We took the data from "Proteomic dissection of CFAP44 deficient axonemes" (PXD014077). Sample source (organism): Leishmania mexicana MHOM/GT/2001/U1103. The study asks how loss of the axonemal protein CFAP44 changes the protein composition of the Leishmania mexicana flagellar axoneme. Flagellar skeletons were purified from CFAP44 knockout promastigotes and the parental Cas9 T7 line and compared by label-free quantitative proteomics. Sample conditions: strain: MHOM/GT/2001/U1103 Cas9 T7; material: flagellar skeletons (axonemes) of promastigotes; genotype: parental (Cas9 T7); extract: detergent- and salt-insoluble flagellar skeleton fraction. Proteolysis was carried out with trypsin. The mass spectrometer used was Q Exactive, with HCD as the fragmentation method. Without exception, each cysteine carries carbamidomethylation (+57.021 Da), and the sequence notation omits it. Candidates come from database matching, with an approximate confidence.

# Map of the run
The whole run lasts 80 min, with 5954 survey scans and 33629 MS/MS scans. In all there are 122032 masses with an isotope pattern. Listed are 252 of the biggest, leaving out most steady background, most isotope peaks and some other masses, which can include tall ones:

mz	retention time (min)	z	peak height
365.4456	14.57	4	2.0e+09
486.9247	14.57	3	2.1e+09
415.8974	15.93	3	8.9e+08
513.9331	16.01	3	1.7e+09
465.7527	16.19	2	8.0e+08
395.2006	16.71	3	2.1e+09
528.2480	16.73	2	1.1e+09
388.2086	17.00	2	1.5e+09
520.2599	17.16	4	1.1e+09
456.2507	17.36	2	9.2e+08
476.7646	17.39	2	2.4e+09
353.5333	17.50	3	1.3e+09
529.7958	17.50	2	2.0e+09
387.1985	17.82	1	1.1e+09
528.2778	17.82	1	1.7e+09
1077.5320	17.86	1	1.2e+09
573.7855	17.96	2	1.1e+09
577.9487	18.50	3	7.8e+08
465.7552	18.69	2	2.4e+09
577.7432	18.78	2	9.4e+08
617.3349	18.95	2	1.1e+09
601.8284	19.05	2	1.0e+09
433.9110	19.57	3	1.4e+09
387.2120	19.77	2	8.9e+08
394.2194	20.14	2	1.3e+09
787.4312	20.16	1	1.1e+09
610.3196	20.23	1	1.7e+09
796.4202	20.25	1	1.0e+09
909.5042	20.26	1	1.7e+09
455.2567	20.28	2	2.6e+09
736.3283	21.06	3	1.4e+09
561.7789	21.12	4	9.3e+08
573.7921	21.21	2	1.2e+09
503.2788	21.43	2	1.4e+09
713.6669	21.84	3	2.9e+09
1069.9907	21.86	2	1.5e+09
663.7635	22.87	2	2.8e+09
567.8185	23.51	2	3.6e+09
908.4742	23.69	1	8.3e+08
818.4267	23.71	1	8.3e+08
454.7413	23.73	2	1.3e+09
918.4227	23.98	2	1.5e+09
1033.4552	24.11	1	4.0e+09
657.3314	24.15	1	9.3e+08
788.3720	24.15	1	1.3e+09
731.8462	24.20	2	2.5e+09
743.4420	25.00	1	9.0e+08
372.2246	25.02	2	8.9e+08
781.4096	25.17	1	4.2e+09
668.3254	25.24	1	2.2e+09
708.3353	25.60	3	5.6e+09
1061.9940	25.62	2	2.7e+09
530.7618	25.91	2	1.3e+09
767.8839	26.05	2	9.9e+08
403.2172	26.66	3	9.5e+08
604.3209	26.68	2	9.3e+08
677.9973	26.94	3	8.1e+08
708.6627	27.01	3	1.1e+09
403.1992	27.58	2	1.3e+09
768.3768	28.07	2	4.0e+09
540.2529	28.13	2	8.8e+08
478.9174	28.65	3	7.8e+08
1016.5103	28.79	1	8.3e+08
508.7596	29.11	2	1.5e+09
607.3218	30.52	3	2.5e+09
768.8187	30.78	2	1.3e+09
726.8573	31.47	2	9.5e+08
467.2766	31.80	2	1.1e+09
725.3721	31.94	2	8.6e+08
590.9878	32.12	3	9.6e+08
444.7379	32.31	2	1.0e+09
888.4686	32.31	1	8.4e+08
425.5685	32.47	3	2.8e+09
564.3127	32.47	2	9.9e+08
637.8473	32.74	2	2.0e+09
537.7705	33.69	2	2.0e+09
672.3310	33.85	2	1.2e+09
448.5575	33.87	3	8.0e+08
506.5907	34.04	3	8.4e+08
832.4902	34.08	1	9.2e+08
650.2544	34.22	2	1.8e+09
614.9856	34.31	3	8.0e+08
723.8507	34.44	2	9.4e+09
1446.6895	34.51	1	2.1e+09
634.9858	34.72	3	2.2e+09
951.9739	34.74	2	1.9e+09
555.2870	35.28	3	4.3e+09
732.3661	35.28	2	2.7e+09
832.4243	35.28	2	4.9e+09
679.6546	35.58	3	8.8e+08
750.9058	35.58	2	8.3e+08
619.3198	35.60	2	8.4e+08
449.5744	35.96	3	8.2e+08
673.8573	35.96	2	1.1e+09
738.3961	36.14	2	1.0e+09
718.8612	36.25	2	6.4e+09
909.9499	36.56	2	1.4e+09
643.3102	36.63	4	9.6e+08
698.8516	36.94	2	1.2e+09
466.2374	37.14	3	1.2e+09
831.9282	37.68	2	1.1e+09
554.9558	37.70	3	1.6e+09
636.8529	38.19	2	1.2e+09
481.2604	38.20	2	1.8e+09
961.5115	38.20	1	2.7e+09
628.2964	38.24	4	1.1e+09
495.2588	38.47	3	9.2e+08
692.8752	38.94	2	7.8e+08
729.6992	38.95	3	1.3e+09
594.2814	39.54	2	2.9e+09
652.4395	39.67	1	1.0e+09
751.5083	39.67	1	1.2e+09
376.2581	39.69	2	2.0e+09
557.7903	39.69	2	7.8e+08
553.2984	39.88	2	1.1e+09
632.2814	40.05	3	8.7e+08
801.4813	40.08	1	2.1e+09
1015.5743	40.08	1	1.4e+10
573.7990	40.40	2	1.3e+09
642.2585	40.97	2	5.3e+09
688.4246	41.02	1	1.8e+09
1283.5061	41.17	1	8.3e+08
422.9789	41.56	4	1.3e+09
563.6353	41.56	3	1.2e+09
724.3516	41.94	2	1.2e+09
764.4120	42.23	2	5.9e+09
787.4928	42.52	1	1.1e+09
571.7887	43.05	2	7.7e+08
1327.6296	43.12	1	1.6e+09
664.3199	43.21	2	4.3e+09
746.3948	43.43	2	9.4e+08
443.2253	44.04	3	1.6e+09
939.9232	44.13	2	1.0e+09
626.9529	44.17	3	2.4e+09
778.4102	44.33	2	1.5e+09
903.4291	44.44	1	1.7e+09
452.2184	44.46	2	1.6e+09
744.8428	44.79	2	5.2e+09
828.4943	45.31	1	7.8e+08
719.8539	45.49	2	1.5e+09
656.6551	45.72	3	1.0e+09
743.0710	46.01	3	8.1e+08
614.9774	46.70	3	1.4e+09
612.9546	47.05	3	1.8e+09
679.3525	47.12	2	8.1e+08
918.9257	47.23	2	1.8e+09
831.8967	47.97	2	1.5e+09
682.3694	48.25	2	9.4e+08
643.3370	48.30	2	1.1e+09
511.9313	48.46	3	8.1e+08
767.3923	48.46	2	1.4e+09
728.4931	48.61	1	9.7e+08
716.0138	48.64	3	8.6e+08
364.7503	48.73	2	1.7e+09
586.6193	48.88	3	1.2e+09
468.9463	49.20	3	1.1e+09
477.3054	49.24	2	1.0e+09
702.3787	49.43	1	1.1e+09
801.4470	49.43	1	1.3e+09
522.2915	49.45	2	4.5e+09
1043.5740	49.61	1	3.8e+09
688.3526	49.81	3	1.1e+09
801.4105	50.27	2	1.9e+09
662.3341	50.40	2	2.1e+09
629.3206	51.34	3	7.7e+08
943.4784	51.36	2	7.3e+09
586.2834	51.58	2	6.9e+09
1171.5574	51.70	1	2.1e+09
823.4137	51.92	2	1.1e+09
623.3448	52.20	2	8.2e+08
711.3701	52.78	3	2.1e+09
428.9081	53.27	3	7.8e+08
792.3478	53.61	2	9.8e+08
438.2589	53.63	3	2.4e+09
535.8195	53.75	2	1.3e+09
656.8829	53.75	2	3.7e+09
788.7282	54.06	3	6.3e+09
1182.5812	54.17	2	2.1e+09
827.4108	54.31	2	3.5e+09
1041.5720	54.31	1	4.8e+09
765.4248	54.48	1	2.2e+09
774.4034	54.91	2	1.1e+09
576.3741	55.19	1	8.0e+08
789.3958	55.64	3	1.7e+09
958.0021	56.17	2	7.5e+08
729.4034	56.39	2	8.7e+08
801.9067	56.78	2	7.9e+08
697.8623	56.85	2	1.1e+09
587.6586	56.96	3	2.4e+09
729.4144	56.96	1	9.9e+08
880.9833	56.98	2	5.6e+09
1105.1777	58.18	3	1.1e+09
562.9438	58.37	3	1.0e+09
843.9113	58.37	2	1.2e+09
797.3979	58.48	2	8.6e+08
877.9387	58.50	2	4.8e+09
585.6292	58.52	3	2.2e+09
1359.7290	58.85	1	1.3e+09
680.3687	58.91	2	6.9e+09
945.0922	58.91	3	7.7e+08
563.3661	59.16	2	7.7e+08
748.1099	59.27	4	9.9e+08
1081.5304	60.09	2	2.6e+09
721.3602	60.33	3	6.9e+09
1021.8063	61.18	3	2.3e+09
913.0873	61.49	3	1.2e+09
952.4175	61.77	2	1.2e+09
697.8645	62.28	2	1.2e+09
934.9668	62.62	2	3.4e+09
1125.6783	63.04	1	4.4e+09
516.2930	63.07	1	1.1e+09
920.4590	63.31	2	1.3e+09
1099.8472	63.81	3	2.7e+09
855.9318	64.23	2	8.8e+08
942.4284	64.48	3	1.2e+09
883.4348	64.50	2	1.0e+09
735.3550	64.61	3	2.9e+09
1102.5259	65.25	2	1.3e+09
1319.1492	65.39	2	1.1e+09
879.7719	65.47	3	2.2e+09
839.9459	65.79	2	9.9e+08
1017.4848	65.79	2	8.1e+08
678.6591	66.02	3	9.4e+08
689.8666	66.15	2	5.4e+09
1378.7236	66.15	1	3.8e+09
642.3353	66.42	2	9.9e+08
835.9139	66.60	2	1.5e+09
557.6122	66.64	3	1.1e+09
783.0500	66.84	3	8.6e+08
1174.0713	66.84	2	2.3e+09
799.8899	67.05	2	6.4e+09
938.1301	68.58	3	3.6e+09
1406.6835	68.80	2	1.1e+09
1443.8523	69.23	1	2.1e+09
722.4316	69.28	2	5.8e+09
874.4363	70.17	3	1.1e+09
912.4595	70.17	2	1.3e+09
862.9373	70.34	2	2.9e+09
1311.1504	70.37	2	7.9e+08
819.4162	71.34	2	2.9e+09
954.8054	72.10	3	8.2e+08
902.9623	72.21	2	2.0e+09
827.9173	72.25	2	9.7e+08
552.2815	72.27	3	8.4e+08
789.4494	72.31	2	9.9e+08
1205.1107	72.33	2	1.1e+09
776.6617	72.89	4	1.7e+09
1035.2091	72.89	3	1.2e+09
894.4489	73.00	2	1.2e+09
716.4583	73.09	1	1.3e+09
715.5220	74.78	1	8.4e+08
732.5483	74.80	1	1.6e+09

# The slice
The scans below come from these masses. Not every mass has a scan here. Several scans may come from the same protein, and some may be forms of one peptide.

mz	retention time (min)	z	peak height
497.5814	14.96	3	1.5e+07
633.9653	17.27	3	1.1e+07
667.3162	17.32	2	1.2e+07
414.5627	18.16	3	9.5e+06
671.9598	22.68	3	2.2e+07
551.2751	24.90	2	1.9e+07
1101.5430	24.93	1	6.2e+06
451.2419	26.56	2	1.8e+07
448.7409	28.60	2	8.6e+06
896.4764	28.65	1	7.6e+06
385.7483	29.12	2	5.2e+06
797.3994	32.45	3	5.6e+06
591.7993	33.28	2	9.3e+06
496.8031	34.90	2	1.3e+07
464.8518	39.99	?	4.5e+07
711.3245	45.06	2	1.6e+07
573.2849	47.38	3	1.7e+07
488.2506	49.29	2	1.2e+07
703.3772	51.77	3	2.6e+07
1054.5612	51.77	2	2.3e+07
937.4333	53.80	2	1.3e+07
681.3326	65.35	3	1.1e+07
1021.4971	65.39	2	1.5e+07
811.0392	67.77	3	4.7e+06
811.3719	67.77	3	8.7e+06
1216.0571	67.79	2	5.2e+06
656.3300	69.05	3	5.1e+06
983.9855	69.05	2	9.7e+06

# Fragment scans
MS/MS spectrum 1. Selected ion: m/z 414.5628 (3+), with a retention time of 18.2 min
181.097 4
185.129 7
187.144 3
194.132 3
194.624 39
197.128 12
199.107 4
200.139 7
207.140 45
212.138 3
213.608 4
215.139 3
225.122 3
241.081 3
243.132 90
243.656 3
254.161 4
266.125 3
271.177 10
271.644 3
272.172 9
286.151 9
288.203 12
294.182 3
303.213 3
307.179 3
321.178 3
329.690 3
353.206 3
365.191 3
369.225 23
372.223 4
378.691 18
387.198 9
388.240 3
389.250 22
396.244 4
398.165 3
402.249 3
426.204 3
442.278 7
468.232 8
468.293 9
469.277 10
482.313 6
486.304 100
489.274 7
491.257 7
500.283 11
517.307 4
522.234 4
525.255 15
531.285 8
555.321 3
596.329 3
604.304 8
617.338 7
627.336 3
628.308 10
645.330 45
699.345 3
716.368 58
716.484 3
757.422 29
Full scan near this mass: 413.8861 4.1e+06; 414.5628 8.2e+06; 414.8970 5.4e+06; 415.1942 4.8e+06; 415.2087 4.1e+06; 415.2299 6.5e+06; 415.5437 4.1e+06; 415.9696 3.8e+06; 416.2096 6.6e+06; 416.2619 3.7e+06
Fragment ions: 181.10 int. PT-H2O; 187.14 int. TL-CO; 197.13 int. TL-H2O; 199.11 int. PT; 215.14 int. TL; 243.13 b4++; 243.66 y4++; 271.18 y2-NH3+; 271.64 b5++; 288.20 y2+; 321.18 b6++; 353.21 b3-NH3+; 372.22 y3-NH3+; 378.69 b7++; 389.25 y3+; 468.23 b4-NH3+; 468.29 y4-H2O+; 469.28 y4-NH3+; 486.30 y4+; 525.26 b5-NH3+; 757.42 y7+
Proposed peptide: RRGN(deam)GVDPTLR
Estimated probability: 0.99
Also possible: none close

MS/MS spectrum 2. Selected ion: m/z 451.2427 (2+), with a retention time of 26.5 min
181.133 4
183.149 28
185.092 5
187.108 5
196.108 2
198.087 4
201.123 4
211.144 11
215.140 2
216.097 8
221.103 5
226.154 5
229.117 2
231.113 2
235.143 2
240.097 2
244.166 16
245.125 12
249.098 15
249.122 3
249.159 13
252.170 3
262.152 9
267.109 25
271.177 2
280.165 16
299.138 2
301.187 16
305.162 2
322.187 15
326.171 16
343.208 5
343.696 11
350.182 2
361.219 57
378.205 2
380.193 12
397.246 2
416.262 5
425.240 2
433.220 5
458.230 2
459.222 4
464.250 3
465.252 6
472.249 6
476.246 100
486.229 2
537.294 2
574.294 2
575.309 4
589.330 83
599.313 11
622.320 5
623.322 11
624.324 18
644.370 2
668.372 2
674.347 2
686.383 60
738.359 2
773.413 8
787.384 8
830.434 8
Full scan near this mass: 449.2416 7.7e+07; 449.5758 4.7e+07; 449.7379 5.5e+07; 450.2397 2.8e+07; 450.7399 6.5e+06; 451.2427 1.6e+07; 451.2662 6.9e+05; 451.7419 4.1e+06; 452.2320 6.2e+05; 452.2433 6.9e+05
Fragment ions: 183.15 int. PL-CO; 185.09 int. SP; 187.11 int. VS; 198.09 b3-H2O+; 201.12 int. LD-CO; 211.14 int. PL; 216.10 b3+; 229.12 int. LD; 245.13 y2-NH3+; 262.15 y2+; 326.17 int. PLD; 343.21 y3-H2O+; 343.70 y6++; 361.22 y3+; 378.21 y7-H2O++; 425.24 int. PLDV; 458.23 y4-H2O+; 459.22 y4-NH3+; 476.25 y4+; 589.33 y5+; 622.32 b7-H2O+; 668.37 y6-H2O+; 686.38 y6+; 773.41 y7+; 830.43 y8+
Proposed peptide: AGSPLDVSR
Estimated probability: 0.99
Also possible: none close

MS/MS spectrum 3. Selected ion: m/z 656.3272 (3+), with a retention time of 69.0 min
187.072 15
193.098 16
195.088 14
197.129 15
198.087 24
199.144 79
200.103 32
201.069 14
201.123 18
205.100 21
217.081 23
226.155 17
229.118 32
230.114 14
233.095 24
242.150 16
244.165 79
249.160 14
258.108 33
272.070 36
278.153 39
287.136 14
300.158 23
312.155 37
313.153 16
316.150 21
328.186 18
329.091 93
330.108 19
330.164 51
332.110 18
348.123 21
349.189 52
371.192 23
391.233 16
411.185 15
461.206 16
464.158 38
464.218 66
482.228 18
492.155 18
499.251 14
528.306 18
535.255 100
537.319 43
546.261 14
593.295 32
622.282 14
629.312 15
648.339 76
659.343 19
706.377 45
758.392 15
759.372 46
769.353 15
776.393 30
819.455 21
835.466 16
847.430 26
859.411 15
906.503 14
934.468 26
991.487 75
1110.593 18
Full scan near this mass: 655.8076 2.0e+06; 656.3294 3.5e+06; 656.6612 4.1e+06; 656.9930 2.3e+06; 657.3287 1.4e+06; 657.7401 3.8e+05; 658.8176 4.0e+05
Fragment ions: 199.14 b2+; 258.11 int. ADA; 278.15 y2+; 287.14 int. SAQ; 300.16 int. LAD; 312.16 int. LDT-H2O; 328.19 int. VLD; 330.16 int. LDT; 348.12 int. DTM; 349.19 y3+; 371.19 int. LADA; 461.21 int. LDTM; 464.22 y4+; 528.31 b5+; 535.26 y5+; 648.34 y6+; 659.34 b6+; 758.39 y7-H2O+; 759.37 y7-NH3+; 776.39 y7+; 847.43 y8+; 859.41 b8-H2O+; 934.47 y9+; 991.49 y10+
Proposed peptide: VVLDTMMSVGSAQLADAMK
Estimated probability: 0.99
Also possible: none close

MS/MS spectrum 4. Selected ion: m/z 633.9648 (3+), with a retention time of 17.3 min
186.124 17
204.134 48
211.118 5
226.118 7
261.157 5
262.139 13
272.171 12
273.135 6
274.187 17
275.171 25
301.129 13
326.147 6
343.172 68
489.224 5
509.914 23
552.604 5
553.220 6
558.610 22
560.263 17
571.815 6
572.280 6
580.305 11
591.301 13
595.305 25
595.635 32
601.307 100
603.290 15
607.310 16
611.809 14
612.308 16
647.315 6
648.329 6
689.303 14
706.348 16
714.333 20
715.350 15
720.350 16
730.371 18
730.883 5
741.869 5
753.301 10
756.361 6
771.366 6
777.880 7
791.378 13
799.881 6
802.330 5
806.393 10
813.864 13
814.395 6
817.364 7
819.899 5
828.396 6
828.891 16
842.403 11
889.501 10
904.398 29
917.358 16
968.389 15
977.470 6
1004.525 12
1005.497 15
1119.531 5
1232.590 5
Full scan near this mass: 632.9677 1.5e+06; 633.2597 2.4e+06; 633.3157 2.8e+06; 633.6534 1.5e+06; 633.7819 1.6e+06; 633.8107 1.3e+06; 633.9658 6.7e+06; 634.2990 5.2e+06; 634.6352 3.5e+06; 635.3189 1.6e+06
Fragment ions: 186.12 y2-H2O+; 204.13 y2+; 211.12 b2-NH3+; 275.17 y3+; 326.15 b3-NH3+; 343.17 b3+; 580.31 y6+; 601.31 p-H3PO4+++; 611.81 b12-H3PO4++; 612.31 b12-H3PO4++ M+1; 730.37 y15-H3PO4++; 828.40 b17-H3PO4++
Proposed peptide: RADARPSS(ph)GRADSFAAGK
Estimated probability: 0.45
Also possible: RADARPS(ph)SGRADSFAAGK - 0.35

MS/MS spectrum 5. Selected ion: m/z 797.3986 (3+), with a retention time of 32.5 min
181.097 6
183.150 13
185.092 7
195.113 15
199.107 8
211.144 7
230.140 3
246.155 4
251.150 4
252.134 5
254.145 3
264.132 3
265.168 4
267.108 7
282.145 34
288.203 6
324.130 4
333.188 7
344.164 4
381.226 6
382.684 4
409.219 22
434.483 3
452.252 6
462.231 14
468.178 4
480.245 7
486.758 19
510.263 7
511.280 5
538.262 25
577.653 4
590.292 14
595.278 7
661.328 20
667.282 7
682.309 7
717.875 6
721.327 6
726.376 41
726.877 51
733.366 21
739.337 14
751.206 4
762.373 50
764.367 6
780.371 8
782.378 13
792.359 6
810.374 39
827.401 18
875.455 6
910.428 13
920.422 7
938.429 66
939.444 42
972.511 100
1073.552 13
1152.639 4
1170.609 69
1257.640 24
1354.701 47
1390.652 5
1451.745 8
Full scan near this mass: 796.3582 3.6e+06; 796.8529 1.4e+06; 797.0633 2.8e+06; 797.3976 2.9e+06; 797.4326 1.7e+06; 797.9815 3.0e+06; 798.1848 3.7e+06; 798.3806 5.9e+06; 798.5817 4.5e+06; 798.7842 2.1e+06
Fragment ions: 181.10 int. PT-H2O; 183.15 int. PL-CO; 185.09 int. PS; 195.11 int. PP; 199.11 int. PT; 211.14 int. PL; 246.16 y2+; 251.15 int. LH; 264.13 int. PPS-H2O; 267.11 int. HE; 282.15 int. PPS; 324.13 int. HEG; 333.19 y3+; 381.23 a4+; 409.22 b4+; 462.23 y4+; 480.25 int. PPSPT; 486.76 y9++; 510.26 a5+; 538.26 b5+; 590.29 y5+; 595.28 b6+; 661.33 y6+; 682.31 b7+; 721.33 b8-H2O+; 726.38 y14++; 726.88 y14++ M+1; 739.34 b8+; 762.37 y7+; 782.38 a9+; 792.36 b9-H2O+; 810.37 b9+; 875.46 y8+; 920.42 b10-H2O+; 938.43 b10+; 972.51 y9+; 1073.55 y10+; 1170.61 y11+; 1257.64 y12+; 1354.70 y13+; 1451.75 y14+
Proposed peptide: GTLHEGSGAQPPSPTPLTAQESAR with an M+1 precursor
Estimated probability: 0.99
Also possible: none close

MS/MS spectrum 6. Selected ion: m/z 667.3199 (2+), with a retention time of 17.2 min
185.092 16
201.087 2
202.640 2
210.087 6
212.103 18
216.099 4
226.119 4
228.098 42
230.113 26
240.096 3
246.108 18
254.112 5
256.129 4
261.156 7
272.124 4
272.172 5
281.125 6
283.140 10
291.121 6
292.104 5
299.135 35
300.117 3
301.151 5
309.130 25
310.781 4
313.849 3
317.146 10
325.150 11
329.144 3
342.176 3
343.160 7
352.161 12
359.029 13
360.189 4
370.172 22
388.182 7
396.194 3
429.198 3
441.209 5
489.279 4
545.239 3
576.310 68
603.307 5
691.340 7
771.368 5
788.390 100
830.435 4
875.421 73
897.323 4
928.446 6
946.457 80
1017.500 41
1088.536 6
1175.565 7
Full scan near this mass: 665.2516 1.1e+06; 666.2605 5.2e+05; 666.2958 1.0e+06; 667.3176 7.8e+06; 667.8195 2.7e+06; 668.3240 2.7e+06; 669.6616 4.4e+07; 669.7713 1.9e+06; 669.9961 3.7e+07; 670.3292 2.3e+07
Fragment ions: 185.09 int. SP; 212.10 int. ASA-H2O; 216.10 int. TN; 228.10 b3-H2O+; 230.11 int. ASA; 246.11 b3+; 256.13 int. ASP; 299.14 b4-H2O+; 300.12 int. SPD; 301.15 int. ASAA; 317.15 b4+; 360.19 a5+; 370.17 b5-H2O+; 388.18 b5+; 441.21 b6-H2O+; 489.28 y4+; 576.31 y5+; 691.34 y6+; 771.37 y7-NH3+; 788.39 y7+; 875.42 y8+; 928.45 y9-H2O+; 946.46 y9+; 1017.50 y10+; 1088.54 y11+; 1175.57 y12+
Proposed peptide: SASAAASPDSTNVR
Estimated probability: 0.99
Also possible: none close

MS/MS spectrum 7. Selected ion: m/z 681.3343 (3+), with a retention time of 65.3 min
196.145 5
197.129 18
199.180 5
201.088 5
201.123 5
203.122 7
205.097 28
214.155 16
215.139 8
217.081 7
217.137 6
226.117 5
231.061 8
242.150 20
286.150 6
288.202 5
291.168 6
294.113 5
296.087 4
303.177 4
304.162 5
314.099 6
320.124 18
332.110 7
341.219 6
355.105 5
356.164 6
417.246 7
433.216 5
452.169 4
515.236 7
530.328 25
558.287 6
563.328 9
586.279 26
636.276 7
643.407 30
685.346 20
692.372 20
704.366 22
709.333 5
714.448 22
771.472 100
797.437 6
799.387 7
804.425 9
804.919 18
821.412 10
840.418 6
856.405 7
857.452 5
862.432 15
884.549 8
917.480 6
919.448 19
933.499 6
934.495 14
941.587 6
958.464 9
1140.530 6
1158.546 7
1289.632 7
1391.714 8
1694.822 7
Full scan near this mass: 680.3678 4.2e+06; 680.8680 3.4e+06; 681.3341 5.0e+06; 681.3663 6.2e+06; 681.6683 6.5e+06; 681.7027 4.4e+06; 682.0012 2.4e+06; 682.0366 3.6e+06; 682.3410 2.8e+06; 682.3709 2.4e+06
Fragment ions: 205.10 b2+; 286.15 y2-NH3+; 303.18 y2+; 314.10 int. DDT-H2O; 320.12 b3+; 332.11 int. DDT; 433.22 y3-NH3+; 563.33 y4+; 692.37 y5+; 704.37 y11++; 804.43 y13++; 821.41 y6+; 917.48 y7-NH3+; 919.45 y15++; 934.50 y7+; 1289.63 y10-NH3+
Proposed peptide: GFDDTVTSERLEELFQR
Estimated probability: 0.99
Also possible: none close

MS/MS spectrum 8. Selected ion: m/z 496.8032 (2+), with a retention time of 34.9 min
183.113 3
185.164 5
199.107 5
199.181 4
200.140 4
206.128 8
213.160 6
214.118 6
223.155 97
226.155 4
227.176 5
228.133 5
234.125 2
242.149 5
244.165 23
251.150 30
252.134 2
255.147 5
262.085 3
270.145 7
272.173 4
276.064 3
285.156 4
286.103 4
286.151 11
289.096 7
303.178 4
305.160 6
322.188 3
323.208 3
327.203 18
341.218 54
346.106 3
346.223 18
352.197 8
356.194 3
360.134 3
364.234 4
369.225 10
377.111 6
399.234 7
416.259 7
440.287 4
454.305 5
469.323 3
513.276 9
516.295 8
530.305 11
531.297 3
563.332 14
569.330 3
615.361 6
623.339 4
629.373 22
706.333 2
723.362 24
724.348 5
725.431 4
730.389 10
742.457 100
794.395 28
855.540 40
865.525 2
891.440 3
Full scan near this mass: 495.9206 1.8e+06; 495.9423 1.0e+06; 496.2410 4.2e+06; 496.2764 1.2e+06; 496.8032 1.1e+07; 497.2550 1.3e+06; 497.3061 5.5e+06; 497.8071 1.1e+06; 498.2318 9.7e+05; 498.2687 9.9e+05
Fragment ions: 185.16 int. LV-CO; 199.18 int. IL-CO; 200.14 int. NL-CO; 213.16 int. LV; 214.12 int. VN; 223.16 a2+; 227.18 int. IL; 228.13 int. NL; 242.15 int. LGA; 251.15 b2+; 285.16 int. NLG; 286.15 y3-NH3+; 303.18 y3+; 327.20 int. LVN; 346.22 b3-H2O+; 356.19 int. NLGA; 364.23 b3+; 399.23 y4-NH3+; 416.26 y4+; 440.29 int. ILVN; 513.28 y5-NH3+; 530.31 y5+; 629.37 y6+; 725.43 y7-NH3+; 742.46 y7+; 855.54 y8+
Proposed peptide: HILVNLGAR
Estimated probability: 0.99
Also possible: none close
Likely interfering peptide: TCDVFPPR [z=2] - 262.09 b2+; 272.17 y2+; 369.23 y3+; 377.11 b3+; 516.30 y4+; 615.36 y5+; 730.39 y6+

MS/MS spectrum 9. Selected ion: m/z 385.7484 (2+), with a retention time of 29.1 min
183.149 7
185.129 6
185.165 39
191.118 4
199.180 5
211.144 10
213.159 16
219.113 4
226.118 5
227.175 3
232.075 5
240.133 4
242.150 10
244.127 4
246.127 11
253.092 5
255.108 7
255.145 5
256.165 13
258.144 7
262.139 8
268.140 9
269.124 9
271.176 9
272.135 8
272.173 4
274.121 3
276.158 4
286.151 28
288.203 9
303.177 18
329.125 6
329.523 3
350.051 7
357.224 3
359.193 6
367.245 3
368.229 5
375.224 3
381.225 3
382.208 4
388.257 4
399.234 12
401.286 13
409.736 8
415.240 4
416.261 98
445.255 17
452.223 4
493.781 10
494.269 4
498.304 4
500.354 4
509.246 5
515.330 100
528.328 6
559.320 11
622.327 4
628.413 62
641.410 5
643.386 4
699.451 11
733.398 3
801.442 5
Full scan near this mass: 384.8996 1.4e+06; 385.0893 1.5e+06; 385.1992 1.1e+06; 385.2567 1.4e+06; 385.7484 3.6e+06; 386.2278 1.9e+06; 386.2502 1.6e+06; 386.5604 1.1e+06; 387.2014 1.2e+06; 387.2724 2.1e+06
Fragment ions: 185.13 int. AL; 185.17 int. LV-CO; 213.16 int. LV; 242.15 int. IQ; 256.17 b3+; 286.15 y2-NH3+; 303.18 y2+; 399.23 y3-NH3+; 416.26 y3+; 498.30 y4-NH3+; 515.33 y4+; 628.41 y5+; 699.45 y6+
Proposed peptide: AALVIQR
Estimated probability: 0.85
Also possible: none close

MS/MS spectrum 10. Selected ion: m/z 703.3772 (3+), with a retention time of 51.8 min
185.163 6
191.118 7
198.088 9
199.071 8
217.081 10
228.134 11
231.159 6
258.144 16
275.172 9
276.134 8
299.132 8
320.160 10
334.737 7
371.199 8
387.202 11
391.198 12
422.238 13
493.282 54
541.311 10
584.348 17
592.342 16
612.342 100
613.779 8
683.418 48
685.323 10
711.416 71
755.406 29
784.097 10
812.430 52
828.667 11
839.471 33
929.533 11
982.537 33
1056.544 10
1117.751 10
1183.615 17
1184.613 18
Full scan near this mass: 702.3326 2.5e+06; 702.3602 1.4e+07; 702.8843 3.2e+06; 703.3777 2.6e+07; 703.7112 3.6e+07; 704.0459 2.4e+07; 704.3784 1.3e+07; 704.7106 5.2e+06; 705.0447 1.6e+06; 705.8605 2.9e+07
Fragment ions: 199.07 int. SE-H2O; 217.08 int. SE; 228.13 int. VQ; 258.14 y2-NH3+; 275.17 y2+; 276.13 int. FQ; 320.16 int. GYV; 371.20 b3+; 391.20 int. GLGY; 422.24 y3+; 493.28 y4+; 541.31 b5+; 584.35 a6+; 592.34 y5+; 612.34 b6+; 683.42 a7+; 711.42 b7+; 755.41 y6+; 812.43 y7+; 839.47 b8+; 982.54 y9+; 1183.62 b12+; 1184.61 b12+ M+1
Proposed peptide: VRDLGAVQSEAGLGYVAFQK
Estimated probability: 0.99
Also possible: none close

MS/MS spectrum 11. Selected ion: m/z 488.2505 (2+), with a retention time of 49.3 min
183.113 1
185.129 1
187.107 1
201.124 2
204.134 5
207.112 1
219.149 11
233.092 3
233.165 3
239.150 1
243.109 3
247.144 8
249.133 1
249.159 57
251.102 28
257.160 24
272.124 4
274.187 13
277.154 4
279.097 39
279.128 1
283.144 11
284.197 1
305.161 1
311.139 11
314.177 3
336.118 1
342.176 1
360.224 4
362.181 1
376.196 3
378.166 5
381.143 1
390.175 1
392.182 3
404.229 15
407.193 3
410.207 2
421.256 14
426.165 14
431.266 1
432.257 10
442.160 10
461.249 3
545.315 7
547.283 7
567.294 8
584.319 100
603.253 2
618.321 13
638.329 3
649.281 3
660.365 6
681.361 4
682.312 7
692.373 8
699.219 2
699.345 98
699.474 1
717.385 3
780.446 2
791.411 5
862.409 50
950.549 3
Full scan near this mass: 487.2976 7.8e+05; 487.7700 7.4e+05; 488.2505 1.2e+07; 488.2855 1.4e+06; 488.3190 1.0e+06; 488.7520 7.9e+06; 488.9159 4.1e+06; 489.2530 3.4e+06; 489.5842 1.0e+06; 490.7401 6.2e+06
Fragment ions: 219.15 int. FV-CO; 247.14 int. FV; 249.16 a2+; 251.10 int. YD-CO; 257.16 y2-NH3+; 274.19 y2+; 277.15 b2+; 279.10 int. YD; 283.14 int. YF-CO; 311.14 int. YF; 392.18 b3+; 404.23 y3-NH3+; 410.21 int. YFV; 421.26 y3+; 426.17 int. DYF; 442.16 int. YDY; 567.29 y4-NH3+; 584.32 y4+; 682.31 y5-NH3+; 699.35 y5+; 862.41 y6+
Proposed peptide: LYDYFVR
Estimated probability: 0.99
Also possible: none close

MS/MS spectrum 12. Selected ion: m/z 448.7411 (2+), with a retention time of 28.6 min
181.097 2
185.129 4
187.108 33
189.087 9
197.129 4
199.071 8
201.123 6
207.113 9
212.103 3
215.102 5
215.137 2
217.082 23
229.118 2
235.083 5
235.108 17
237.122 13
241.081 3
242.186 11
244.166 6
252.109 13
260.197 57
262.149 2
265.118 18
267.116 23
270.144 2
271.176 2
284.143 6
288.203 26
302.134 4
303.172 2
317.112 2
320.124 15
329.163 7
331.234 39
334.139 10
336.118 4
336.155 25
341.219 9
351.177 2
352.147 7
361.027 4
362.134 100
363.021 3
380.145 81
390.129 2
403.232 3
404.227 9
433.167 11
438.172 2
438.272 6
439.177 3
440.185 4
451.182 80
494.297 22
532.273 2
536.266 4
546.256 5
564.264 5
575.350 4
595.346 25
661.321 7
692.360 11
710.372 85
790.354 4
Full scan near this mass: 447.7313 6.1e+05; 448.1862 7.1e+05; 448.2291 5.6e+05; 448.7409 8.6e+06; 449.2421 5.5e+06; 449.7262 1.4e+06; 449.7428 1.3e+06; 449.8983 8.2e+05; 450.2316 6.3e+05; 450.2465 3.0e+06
Fragment ions: 187.11 b2+; 242.19 y2-H2O+; 260.20 y2+; 302.13 b3+; 331.23 y3+; 336.16 int. TYA; 362.13 int. DTY-H2O; 380.15 int. DTY; 451.18 int. DTYA; 494.30 y4+; 595.35 y5+; 692.36 y6-H2O+; 710.37 y6+
Proposed peptide: SVDTYALK
Estimated probability: 0.99
Also possible: none close

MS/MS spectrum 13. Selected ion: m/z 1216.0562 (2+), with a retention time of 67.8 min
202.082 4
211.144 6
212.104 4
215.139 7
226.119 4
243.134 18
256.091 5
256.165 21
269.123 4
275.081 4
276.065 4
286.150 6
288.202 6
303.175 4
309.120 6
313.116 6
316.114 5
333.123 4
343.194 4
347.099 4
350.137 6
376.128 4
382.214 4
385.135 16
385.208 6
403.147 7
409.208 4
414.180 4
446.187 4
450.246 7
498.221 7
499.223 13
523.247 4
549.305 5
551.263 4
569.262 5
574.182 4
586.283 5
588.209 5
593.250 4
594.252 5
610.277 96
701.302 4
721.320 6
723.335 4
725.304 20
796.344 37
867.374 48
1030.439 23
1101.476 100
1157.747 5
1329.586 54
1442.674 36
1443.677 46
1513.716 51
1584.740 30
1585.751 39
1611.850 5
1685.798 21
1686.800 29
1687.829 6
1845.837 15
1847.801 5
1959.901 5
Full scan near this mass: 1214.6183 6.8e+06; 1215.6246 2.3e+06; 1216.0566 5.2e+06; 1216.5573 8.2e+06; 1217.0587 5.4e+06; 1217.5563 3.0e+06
Fragment ions: 202.08 int. SN; 215.14 int. LE-CO; 243.13 int. LE; 256.17 b3+; 275.08 int. NC; 276.07 int. DC; 286.15 y2-NH3+; 303.18 y2+; 333.12 int. CTA; 350.14 int. DAY; 376.13 int. NCT; 385.21 b4+; 450.25 y3+; 569.26 b6-NH3+; 586.28 b6+; 593.25 y4-NH3+; 610.28 y4+; 725.30 y5+; 796.34 y6+; 867.37 y7+; 1030.44 y8+; 1101.48 y9+; 1329.59 y11+; 1442.67 y12+; 1443.68 y12+ M+1; 1513.72 y13+; 1584.74 y14+; 1585.75 y14+ M+1; 1685.80 y15+; 1686.80 y15+ M+1; 1845.84 y16+
Proposed peptide: AALESNCTAALIDAYAADCFQR
Estimated probability: 0.99
Also possible: none close

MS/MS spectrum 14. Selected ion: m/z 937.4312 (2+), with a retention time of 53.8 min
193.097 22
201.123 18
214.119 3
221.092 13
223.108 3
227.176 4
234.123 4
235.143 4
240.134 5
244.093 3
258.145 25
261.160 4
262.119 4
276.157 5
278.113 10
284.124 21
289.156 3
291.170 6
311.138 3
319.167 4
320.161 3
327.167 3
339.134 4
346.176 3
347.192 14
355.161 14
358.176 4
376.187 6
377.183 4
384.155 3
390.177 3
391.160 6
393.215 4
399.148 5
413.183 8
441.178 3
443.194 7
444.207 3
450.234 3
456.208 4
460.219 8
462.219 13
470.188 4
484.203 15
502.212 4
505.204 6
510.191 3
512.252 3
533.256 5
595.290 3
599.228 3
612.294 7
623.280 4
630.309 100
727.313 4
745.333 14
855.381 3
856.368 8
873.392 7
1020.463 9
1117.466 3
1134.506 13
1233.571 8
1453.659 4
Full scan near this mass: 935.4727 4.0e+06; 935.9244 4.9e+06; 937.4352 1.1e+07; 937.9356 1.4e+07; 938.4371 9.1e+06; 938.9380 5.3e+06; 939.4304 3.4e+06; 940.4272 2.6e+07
Fragment ions: 193.10 int. GY-CO; 201.12 b2+; 214.12 int. VN; 221.09 int. GY; 234.12 int. NF-CO; 240.13 b3-H2O+; 244.09 int. QD; 258.15 b3+; 262.12 int. NF; 276.16 y2+; 278.11 int. GYG; 284.12 int. DPA; 320.16 int. GYV; 347.19 y3+; 355.16 int. PADA; 377.18 int. YVN; 384.16 int. YGY; 390.18 int. NFQ; 391.16 int. FQD; 399.15 int. DPAD; 441.18 int. GYGY; 444.21 y4-H2O+; 460.22 b5-H2O+; 462.22 y4+; 484.20 int. PADAE; 505.20 int. NFQD; 533.26 y5+; 612.29 y6-H2O+; 623.28 b6-H2O+; 630.31 y6+; 745.33 y7+; 855.38 y8-H2O+; 856.37 y8-NH3+; 873.39 y8+; 1020.46 y9+; 1134.51 y10+; 1233.57 y11+; 1453.66 y13+
Proposed peptide: SLGYGYVNFQDPADAEK
Estimated probability: 0.99
Also possible: none close

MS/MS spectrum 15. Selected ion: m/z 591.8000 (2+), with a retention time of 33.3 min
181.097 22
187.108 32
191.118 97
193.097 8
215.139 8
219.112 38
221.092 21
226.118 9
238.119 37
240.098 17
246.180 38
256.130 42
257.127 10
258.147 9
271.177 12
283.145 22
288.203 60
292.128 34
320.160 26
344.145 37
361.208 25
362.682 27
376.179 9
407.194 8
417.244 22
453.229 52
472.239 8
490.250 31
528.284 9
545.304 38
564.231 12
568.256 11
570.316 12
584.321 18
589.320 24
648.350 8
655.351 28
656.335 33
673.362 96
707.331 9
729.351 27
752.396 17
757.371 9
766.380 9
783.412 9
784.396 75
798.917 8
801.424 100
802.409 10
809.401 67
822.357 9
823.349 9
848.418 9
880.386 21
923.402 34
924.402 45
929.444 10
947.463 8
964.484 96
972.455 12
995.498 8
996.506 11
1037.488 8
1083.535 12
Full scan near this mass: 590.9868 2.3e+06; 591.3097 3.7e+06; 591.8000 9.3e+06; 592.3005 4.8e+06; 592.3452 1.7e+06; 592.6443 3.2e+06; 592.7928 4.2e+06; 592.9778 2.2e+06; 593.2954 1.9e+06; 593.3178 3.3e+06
Fragment ions: 191.12 a2+; 219.11 b2+; 271.18 y2-NH3+; 288.20 y2+; 292.13 int. YQ; 417.24 y3+; 545.30 y4+; 655.35 y5-H2O+; 656.34 y5-NH3+; 673.36 y5+; 783.41 y6-H2O+; 784.40 y6-NH3+; 801.42 y6+; 947.46 y7-NH3+; 964.48 y7+
Proposed peptide: AFYQQQELR
Estimated probability: 0.99
Also possible: none close

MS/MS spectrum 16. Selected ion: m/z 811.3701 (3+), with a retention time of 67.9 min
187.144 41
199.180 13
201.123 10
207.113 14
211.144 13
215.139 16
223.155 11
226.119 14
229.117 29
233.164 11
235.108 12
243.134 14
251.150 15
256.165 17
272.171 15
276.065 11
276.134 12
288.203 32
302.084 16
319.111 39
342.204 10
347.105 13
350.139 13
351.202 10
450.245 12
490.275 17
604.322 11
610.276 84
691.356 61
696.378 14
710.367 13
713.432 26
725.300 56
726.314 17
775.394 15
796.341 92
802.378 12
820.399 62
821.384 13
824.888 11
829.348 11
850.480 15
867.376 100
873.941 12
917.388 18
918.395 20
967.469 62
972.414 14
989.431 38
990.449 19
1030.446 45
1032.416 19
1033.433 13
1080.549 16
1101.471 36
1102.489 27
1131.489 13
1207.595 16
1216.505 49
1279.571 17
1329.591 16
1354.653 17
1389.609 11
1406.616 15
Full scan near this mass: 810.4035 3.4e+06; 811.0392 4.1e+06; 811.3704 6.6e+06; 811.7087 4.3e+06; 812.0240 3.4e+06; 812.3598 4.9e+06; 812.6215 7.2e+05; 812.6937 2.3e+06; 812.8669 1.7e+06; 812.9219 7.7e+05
Fragment ions: 256.17 b3+; 342.20 int. LID; 450.25 y3+; 610.28 y4+; 725.30 y5+; 796.34 y6+; 829.35 b8-H2O+; 867.38 y7+; 918.40 b9+; 972.41 b10-NH3+; 989.43 b10+; 1030.45 y8+; 1101.47 y9+; 1216.51 y10+; 1329.59 y11+
Proposed peptide: AALESNCTAALIDAYAADCFQR with an M+1 precursor
Estimated probability: 0.99
Also possible: none close

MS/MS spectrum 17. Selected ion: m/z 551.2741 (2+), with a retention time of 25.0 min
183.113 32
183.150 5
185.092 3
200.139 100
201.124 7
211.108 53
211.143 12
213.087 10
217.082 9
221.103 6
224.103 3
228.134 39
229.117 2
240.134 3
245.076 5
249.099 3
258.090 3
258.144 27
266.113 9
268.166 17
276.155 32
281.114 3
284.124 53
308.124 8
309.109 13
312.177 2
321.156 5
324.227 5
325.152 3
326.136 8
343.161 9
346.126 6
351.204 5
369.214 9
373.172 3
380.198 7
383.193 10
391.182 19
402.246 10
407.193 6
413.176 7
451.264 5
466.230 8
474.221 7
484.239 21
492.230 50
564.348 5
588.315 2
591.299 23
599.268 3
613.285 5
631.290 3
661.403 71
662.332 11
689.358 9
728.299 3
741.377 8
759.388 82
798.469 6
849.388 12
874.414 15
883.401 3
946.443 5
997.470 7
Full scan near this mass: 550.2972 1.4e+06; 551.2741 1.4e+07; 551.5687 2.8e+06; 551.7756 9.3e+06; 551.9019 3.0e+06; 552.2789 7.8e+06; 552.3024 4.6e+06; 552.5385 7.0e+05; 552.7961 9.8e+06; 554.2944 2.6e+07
Fragment ions: 183.11 int. VT-H2O; 185.09 int. DP-CO; 200.14 a2+; 201.12 int. VT; 211.11 b2-NH3+; 213.09 int. DP; 217.08 int. TD; 228.13 b2+; 229.12 int. LD; 245.08 int. DE; 258.14 y2-H2O+; 268.17 int. PAV; 276.16 y2+; 284.12 int. DPA; 325.15 b3-H2O+; 326.14 b3-NH3+; 343.16 b3+; 346.13 int. TDE; 369.21 int. PAVT; 373.17 y3-H2O+; 380.20 y7++; 383.19 int. DPAV; 391.18 y3+; 474.22 y4-H2O+; 484.24 int. PAVTD; 492.23 y4+; 591.30 y5+; 613.29 int. PAVTDE; 662.33 y6+; 741.38 y7-H2O+; 759.39 y7+; 874.41 y8+
Proposed peptide: NLDPAVTDEK
Estimated probability: 0.99
Also possible: none close

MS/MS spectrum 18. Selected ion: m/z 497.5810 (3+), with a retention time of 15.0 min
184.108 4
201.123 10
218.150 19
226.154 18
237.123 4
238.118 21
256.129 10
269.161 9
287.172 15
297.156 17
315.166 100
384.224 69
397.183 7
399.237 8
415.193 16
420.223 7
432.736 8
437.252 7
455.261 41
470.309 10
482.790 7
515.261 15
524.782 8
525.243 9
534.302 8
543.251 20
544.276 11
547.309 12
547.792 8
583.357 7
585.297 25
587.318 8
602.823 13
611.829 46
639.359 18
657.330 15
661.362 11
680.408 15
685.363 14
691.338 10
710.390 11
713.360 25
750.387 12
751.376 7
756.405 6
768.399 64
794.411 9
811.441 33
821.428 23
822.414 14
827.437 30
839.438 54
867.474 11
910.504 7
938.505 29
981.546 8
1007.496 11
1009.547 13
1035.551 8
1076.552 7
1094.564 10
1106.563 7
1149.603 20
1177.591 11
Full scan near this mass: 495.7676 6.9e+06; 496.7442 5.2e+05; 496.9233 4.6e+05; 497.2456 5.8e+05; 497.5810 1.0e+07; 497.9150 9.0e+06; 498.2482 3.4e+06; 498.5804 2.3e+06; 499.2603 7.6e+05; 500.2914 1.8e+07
Fragment ions: 237.12 b5++; 543.25 b12-NH3++; 544.28 b6+; 691.34 y6+
Proposed peptide: RSASAAASPDSTNVR with an M+1 precursor
Estimated probability: 0.30
Also possible: none close

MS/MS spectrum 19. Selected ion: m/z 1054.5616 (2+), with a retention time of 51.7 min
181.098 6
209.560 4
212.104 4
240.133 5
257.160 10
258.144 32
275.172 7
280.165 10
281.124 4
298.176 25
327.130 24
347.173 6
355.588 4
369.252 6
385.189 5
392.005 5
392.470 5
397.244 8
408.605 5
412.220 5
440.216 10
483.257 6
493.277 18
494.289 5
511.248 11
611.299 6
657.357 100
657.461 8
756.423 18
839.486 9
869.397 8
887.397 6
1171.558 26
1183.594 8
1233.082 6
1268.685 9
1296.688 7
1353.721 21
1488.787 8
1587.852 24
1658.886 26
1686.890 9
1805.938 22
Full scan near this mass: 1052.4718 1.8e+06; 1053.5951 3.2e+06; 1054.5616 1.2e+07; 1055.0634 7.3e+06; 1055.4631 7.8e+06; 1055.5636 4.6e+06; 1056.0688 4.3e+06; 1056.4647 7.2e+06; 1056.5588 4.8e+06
Same neutral mass as scan 10, in a different charge state and at about the same time. Shared peaks include that scan's b8+, b12+, y2+ and y4+.
Fragment ions: 257.16 y2-H2O+; 258.14 y2-NH3+; 275.17 y2+; 347.17 int. AFQ; 493.28 y4+; 839.49 b8+; 1183.59 b12+; 1296.69 b13+; 1353.72 b14+; 1658.89 a17+; 1686.89 b17+
Proposed peptide: VRDLGAVQSEAGLGYVAFQK
Estimated probability: 0.90
Also possible: none close

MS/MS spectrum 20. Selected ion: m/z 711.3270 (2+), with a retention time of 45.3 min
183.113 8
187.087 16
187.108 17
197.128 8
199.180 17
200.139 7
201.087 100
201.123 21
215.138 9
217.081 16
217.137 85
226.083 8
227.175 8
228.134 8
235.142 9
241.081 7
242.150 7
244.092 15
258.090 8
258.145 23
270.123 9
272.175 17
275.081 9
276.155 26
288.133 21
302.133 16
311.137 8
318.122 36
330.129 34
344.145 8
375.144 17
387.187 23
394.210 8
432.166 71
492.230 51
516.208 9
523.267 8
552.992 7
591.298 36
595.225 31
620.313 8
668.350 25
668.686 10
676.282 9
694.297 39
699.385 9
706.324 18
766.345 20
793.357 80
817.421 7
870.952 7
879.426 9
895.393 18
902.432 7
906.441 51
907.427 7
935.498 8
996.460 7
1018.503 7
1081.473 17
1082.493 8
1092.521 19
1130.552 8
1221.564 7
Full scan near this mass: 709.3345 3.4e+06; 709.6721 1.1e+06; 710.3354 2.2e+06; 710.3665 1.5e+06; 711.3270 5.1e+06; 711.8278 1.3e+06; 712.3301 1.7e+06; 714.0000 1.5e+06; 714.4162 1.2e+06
Fragment ions: 201.09 b2+; 258.15 y2-H2O+; 276.16 y2+; 302.13 a3+; 330.13 b3+; 387.19 y3-H2O+; 492.23 y4+; 516.21 b4+; 591.30 y5+; 706.32 y6+; 793.36 y7+; 906.44 y8+; 1092.52 y9+; 1221.56 y10+
Proposed peptide: AEEWLSDVSEEK
Estimated probability: 0.99
Also possible: none close

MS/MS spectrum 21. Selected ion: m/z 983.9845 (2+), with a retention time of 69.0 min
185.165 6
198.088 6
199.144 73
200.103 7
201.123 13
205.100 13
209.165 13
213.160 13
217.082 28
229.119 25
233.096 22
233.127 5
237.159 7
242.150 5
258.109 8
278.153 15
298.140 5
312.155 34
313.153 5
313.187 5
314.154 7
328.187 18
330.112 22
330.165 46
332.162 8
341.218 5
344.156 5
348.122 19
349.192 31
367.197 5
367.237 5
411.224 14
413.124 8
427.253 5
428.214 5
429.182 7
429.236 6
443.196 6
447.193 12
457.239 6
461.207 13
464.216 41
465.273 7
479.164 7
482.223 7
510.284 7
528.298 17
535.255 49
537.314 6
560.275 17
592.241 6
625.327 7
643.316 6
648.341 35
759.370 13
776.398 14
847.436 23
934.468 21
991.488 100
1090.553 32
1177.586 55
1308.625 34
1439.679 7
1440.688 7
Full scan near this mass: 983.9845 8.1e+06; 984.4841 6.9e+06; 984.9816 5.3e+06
Same neutral mass as scan 3, at another charge and at about the same time. The peaks in common include scan 3's y3+, y4+, y5+, y6+, y7+, y8+, y9+ and y10+.
Fragment ions: 185.17 int. VL-CO; 199.14 b2+; 200.10 int. AQ; 201.12 int. LD-CO; 205.10 int. TM-CO; 213.16 int. VL; 217.08 int. DT; 229.12 int. LD; 233.10 int. TM; 242.15 int. QL; 258.11 int. ADA; 278.15 y2+; 312.16 int. LDT-H2O; 313.19 int. AQL; 328.19 int. VLD; 330.11 int. DTM-H2O; 330.17 int. LDT; 332.16 y3-NH3+; 344.16 int. GSAQ; 348.12 int. DTM; 349.19 y3+; 427.25 b4+; 428.21 int. QLAD; 429.24 int. VLDT; 447.19 y4-NH3+; 461.21 int. LDTM; 464.22 y4+; 479.16 int. DTMM; 510.28 b5-H2O+; 528.30 b5+; 535.26 y5+; 648.34 y6+; 759.37 y7-NH3+; 776.40 y7+; 847.44 y8+; 934.47 y9+; 991.49 y10+; 1090.55 y11+; 1177.59 y12+; 1308.63 y13+; 1439.68 y14+; 1440.69 y14+ M+1
Proposed peptide: VVLDTMMSVGSAQLADAMK
Estimated probability: 0.99
Also possible: none close

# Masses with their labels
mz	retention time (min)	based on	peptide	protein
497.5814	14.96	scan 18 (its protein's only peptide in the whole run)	RSASAAASPDSTNVR with an M+1 precursor (only a guess)	Uncharacterized protein (E9AQT7), if the peptide is right (rests on one peptide)
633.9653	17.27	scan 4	RADARPSS(ph)GRADSFAAGK (only a guess)	IQ calmodulin-binding motif family protein (E9B4Y8), if the peptide is right
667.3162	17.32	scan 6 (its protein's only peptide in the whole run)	SASAAASPDSTNVR	Uncharacterized protein (E9AQT7) (rests on one peptide)
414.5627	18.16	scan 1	RRGN(deam)GVDPTLR	Pumilio/PUF RNA binding protein 7 (E9B2V1)
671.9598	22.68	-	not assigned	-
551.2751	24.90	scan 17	NLDPAVTDEK	Polyadenylate-binding protein (E9B6U3)
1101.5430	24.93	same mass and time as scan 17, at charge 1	NLDPAVTDEK	Polyadenylate-binding protein (E9B6U3)
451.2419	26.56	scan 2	AGSPLDVSR	Polyadenylate-binding protein (E9B6U3)
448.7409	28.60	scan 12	SVDTYALK	Polyadenylate-binding protein (E9B6U3)
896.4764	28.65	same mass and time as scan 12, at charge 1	SVDTYALK	Polyadenylate-binding protein (E9B6U3)
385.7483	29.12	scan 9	AALVIQR	IQ calmodulin-binding motif family protein (E9B4Y8)
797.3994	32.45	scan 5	GTLHEGSGAQPPSPTPLTAQESAR with an M+1 precursor	IQ calmodulin-binding motif family protein (E9B4Y8)
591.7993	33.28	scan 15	AFYQQQELR	IQ calmodulin-binding motif family protein (E9B4Y8)
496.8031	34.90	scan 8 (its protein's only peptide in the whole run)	HILVNLGAR	Calmodulin-like protein (E9AUY9) (rests on one peptide)
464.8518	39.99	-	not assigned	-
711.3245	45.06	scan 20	AEEWLSDVSEEK	Pumilio/PUF RNA binding protein 7 (E9B2V1)
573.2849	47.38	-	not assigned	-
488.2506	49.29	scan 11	LYDYFVR	Polyadenylate-binding protein (E9B6U3)
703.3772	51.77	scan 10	VRDLGAVQSEAGLGYVAFQK	Polyadenylate-binding protein (E9B6U3)
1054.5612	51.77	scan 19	VRDLGAVQSEAGLGYVAFQK	Polyadenylate-binding protein (E9B6U3)
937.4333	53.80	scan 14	SLGYGYVNFQDPADAEK	Polyadenylate-binding protein (E9B6U3)
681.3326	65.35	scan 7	GFDDTVTSERLEELFQR	Polyadenylate-binding protein (E9B6U3)
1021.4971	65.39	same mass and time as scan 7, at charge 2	GFDDTVTSERLEELFQR	Polyadenylate-binding protein (E9B6U3)
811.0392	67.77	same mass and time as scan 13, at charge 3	AALESNCTAALIDAYAADCFQR	IQ calmodulin-binding motif family protein (E9B4Y8)
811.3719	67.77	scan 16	AALESNCTAALIDAYAADCFQR with an M+1 precursor	IQ calmodulin-binding motif family protein (E9B4Y8)
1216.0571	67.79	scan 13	AALESNCTAALIDAYAADCFQR	IQ calmodulin-binding motif family protein (E9B4Y8)
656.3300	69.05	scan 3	VVLDTMMSVGSAQLADAMK	Pumilio/PUF RNA binding protein 7 (E9B2V1)
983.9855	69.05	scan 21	VVLDTMMSVGSAQLADAMK	Pumilio/PUF RNA binding protein 7 (E9B2V1)

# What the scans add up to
- Scans 1, 3, 20 and 21: 3 peptides of Pumilio/PUF RNA binding protein 7 (LMXM_31_1750, E9B2V1). These scans cover residues 686-704, 711-722 and 724-734 of its 779 residues.
- Scans 2, 7, 10, 11, 12, 14, 17 and 19: 7 peptides of Polyadenylate-binding protein (LMXM_34_4130, E9B6U3). These scans cover residues 24-30, 48-64, 105-112, 189-198, 214-233, 254-262 and 294-310 of its 594 residues.
- Scans 5, 9, 13, 15 and 16: 4 peptides of IQ calmodulin-binding motif family protein (LMXM_33_2030, E9B4Y8). These scans cover residues 213-236, 906-927, 993-999 and 1023-1031 of its 1172 residues. Scan 4 may belong here too.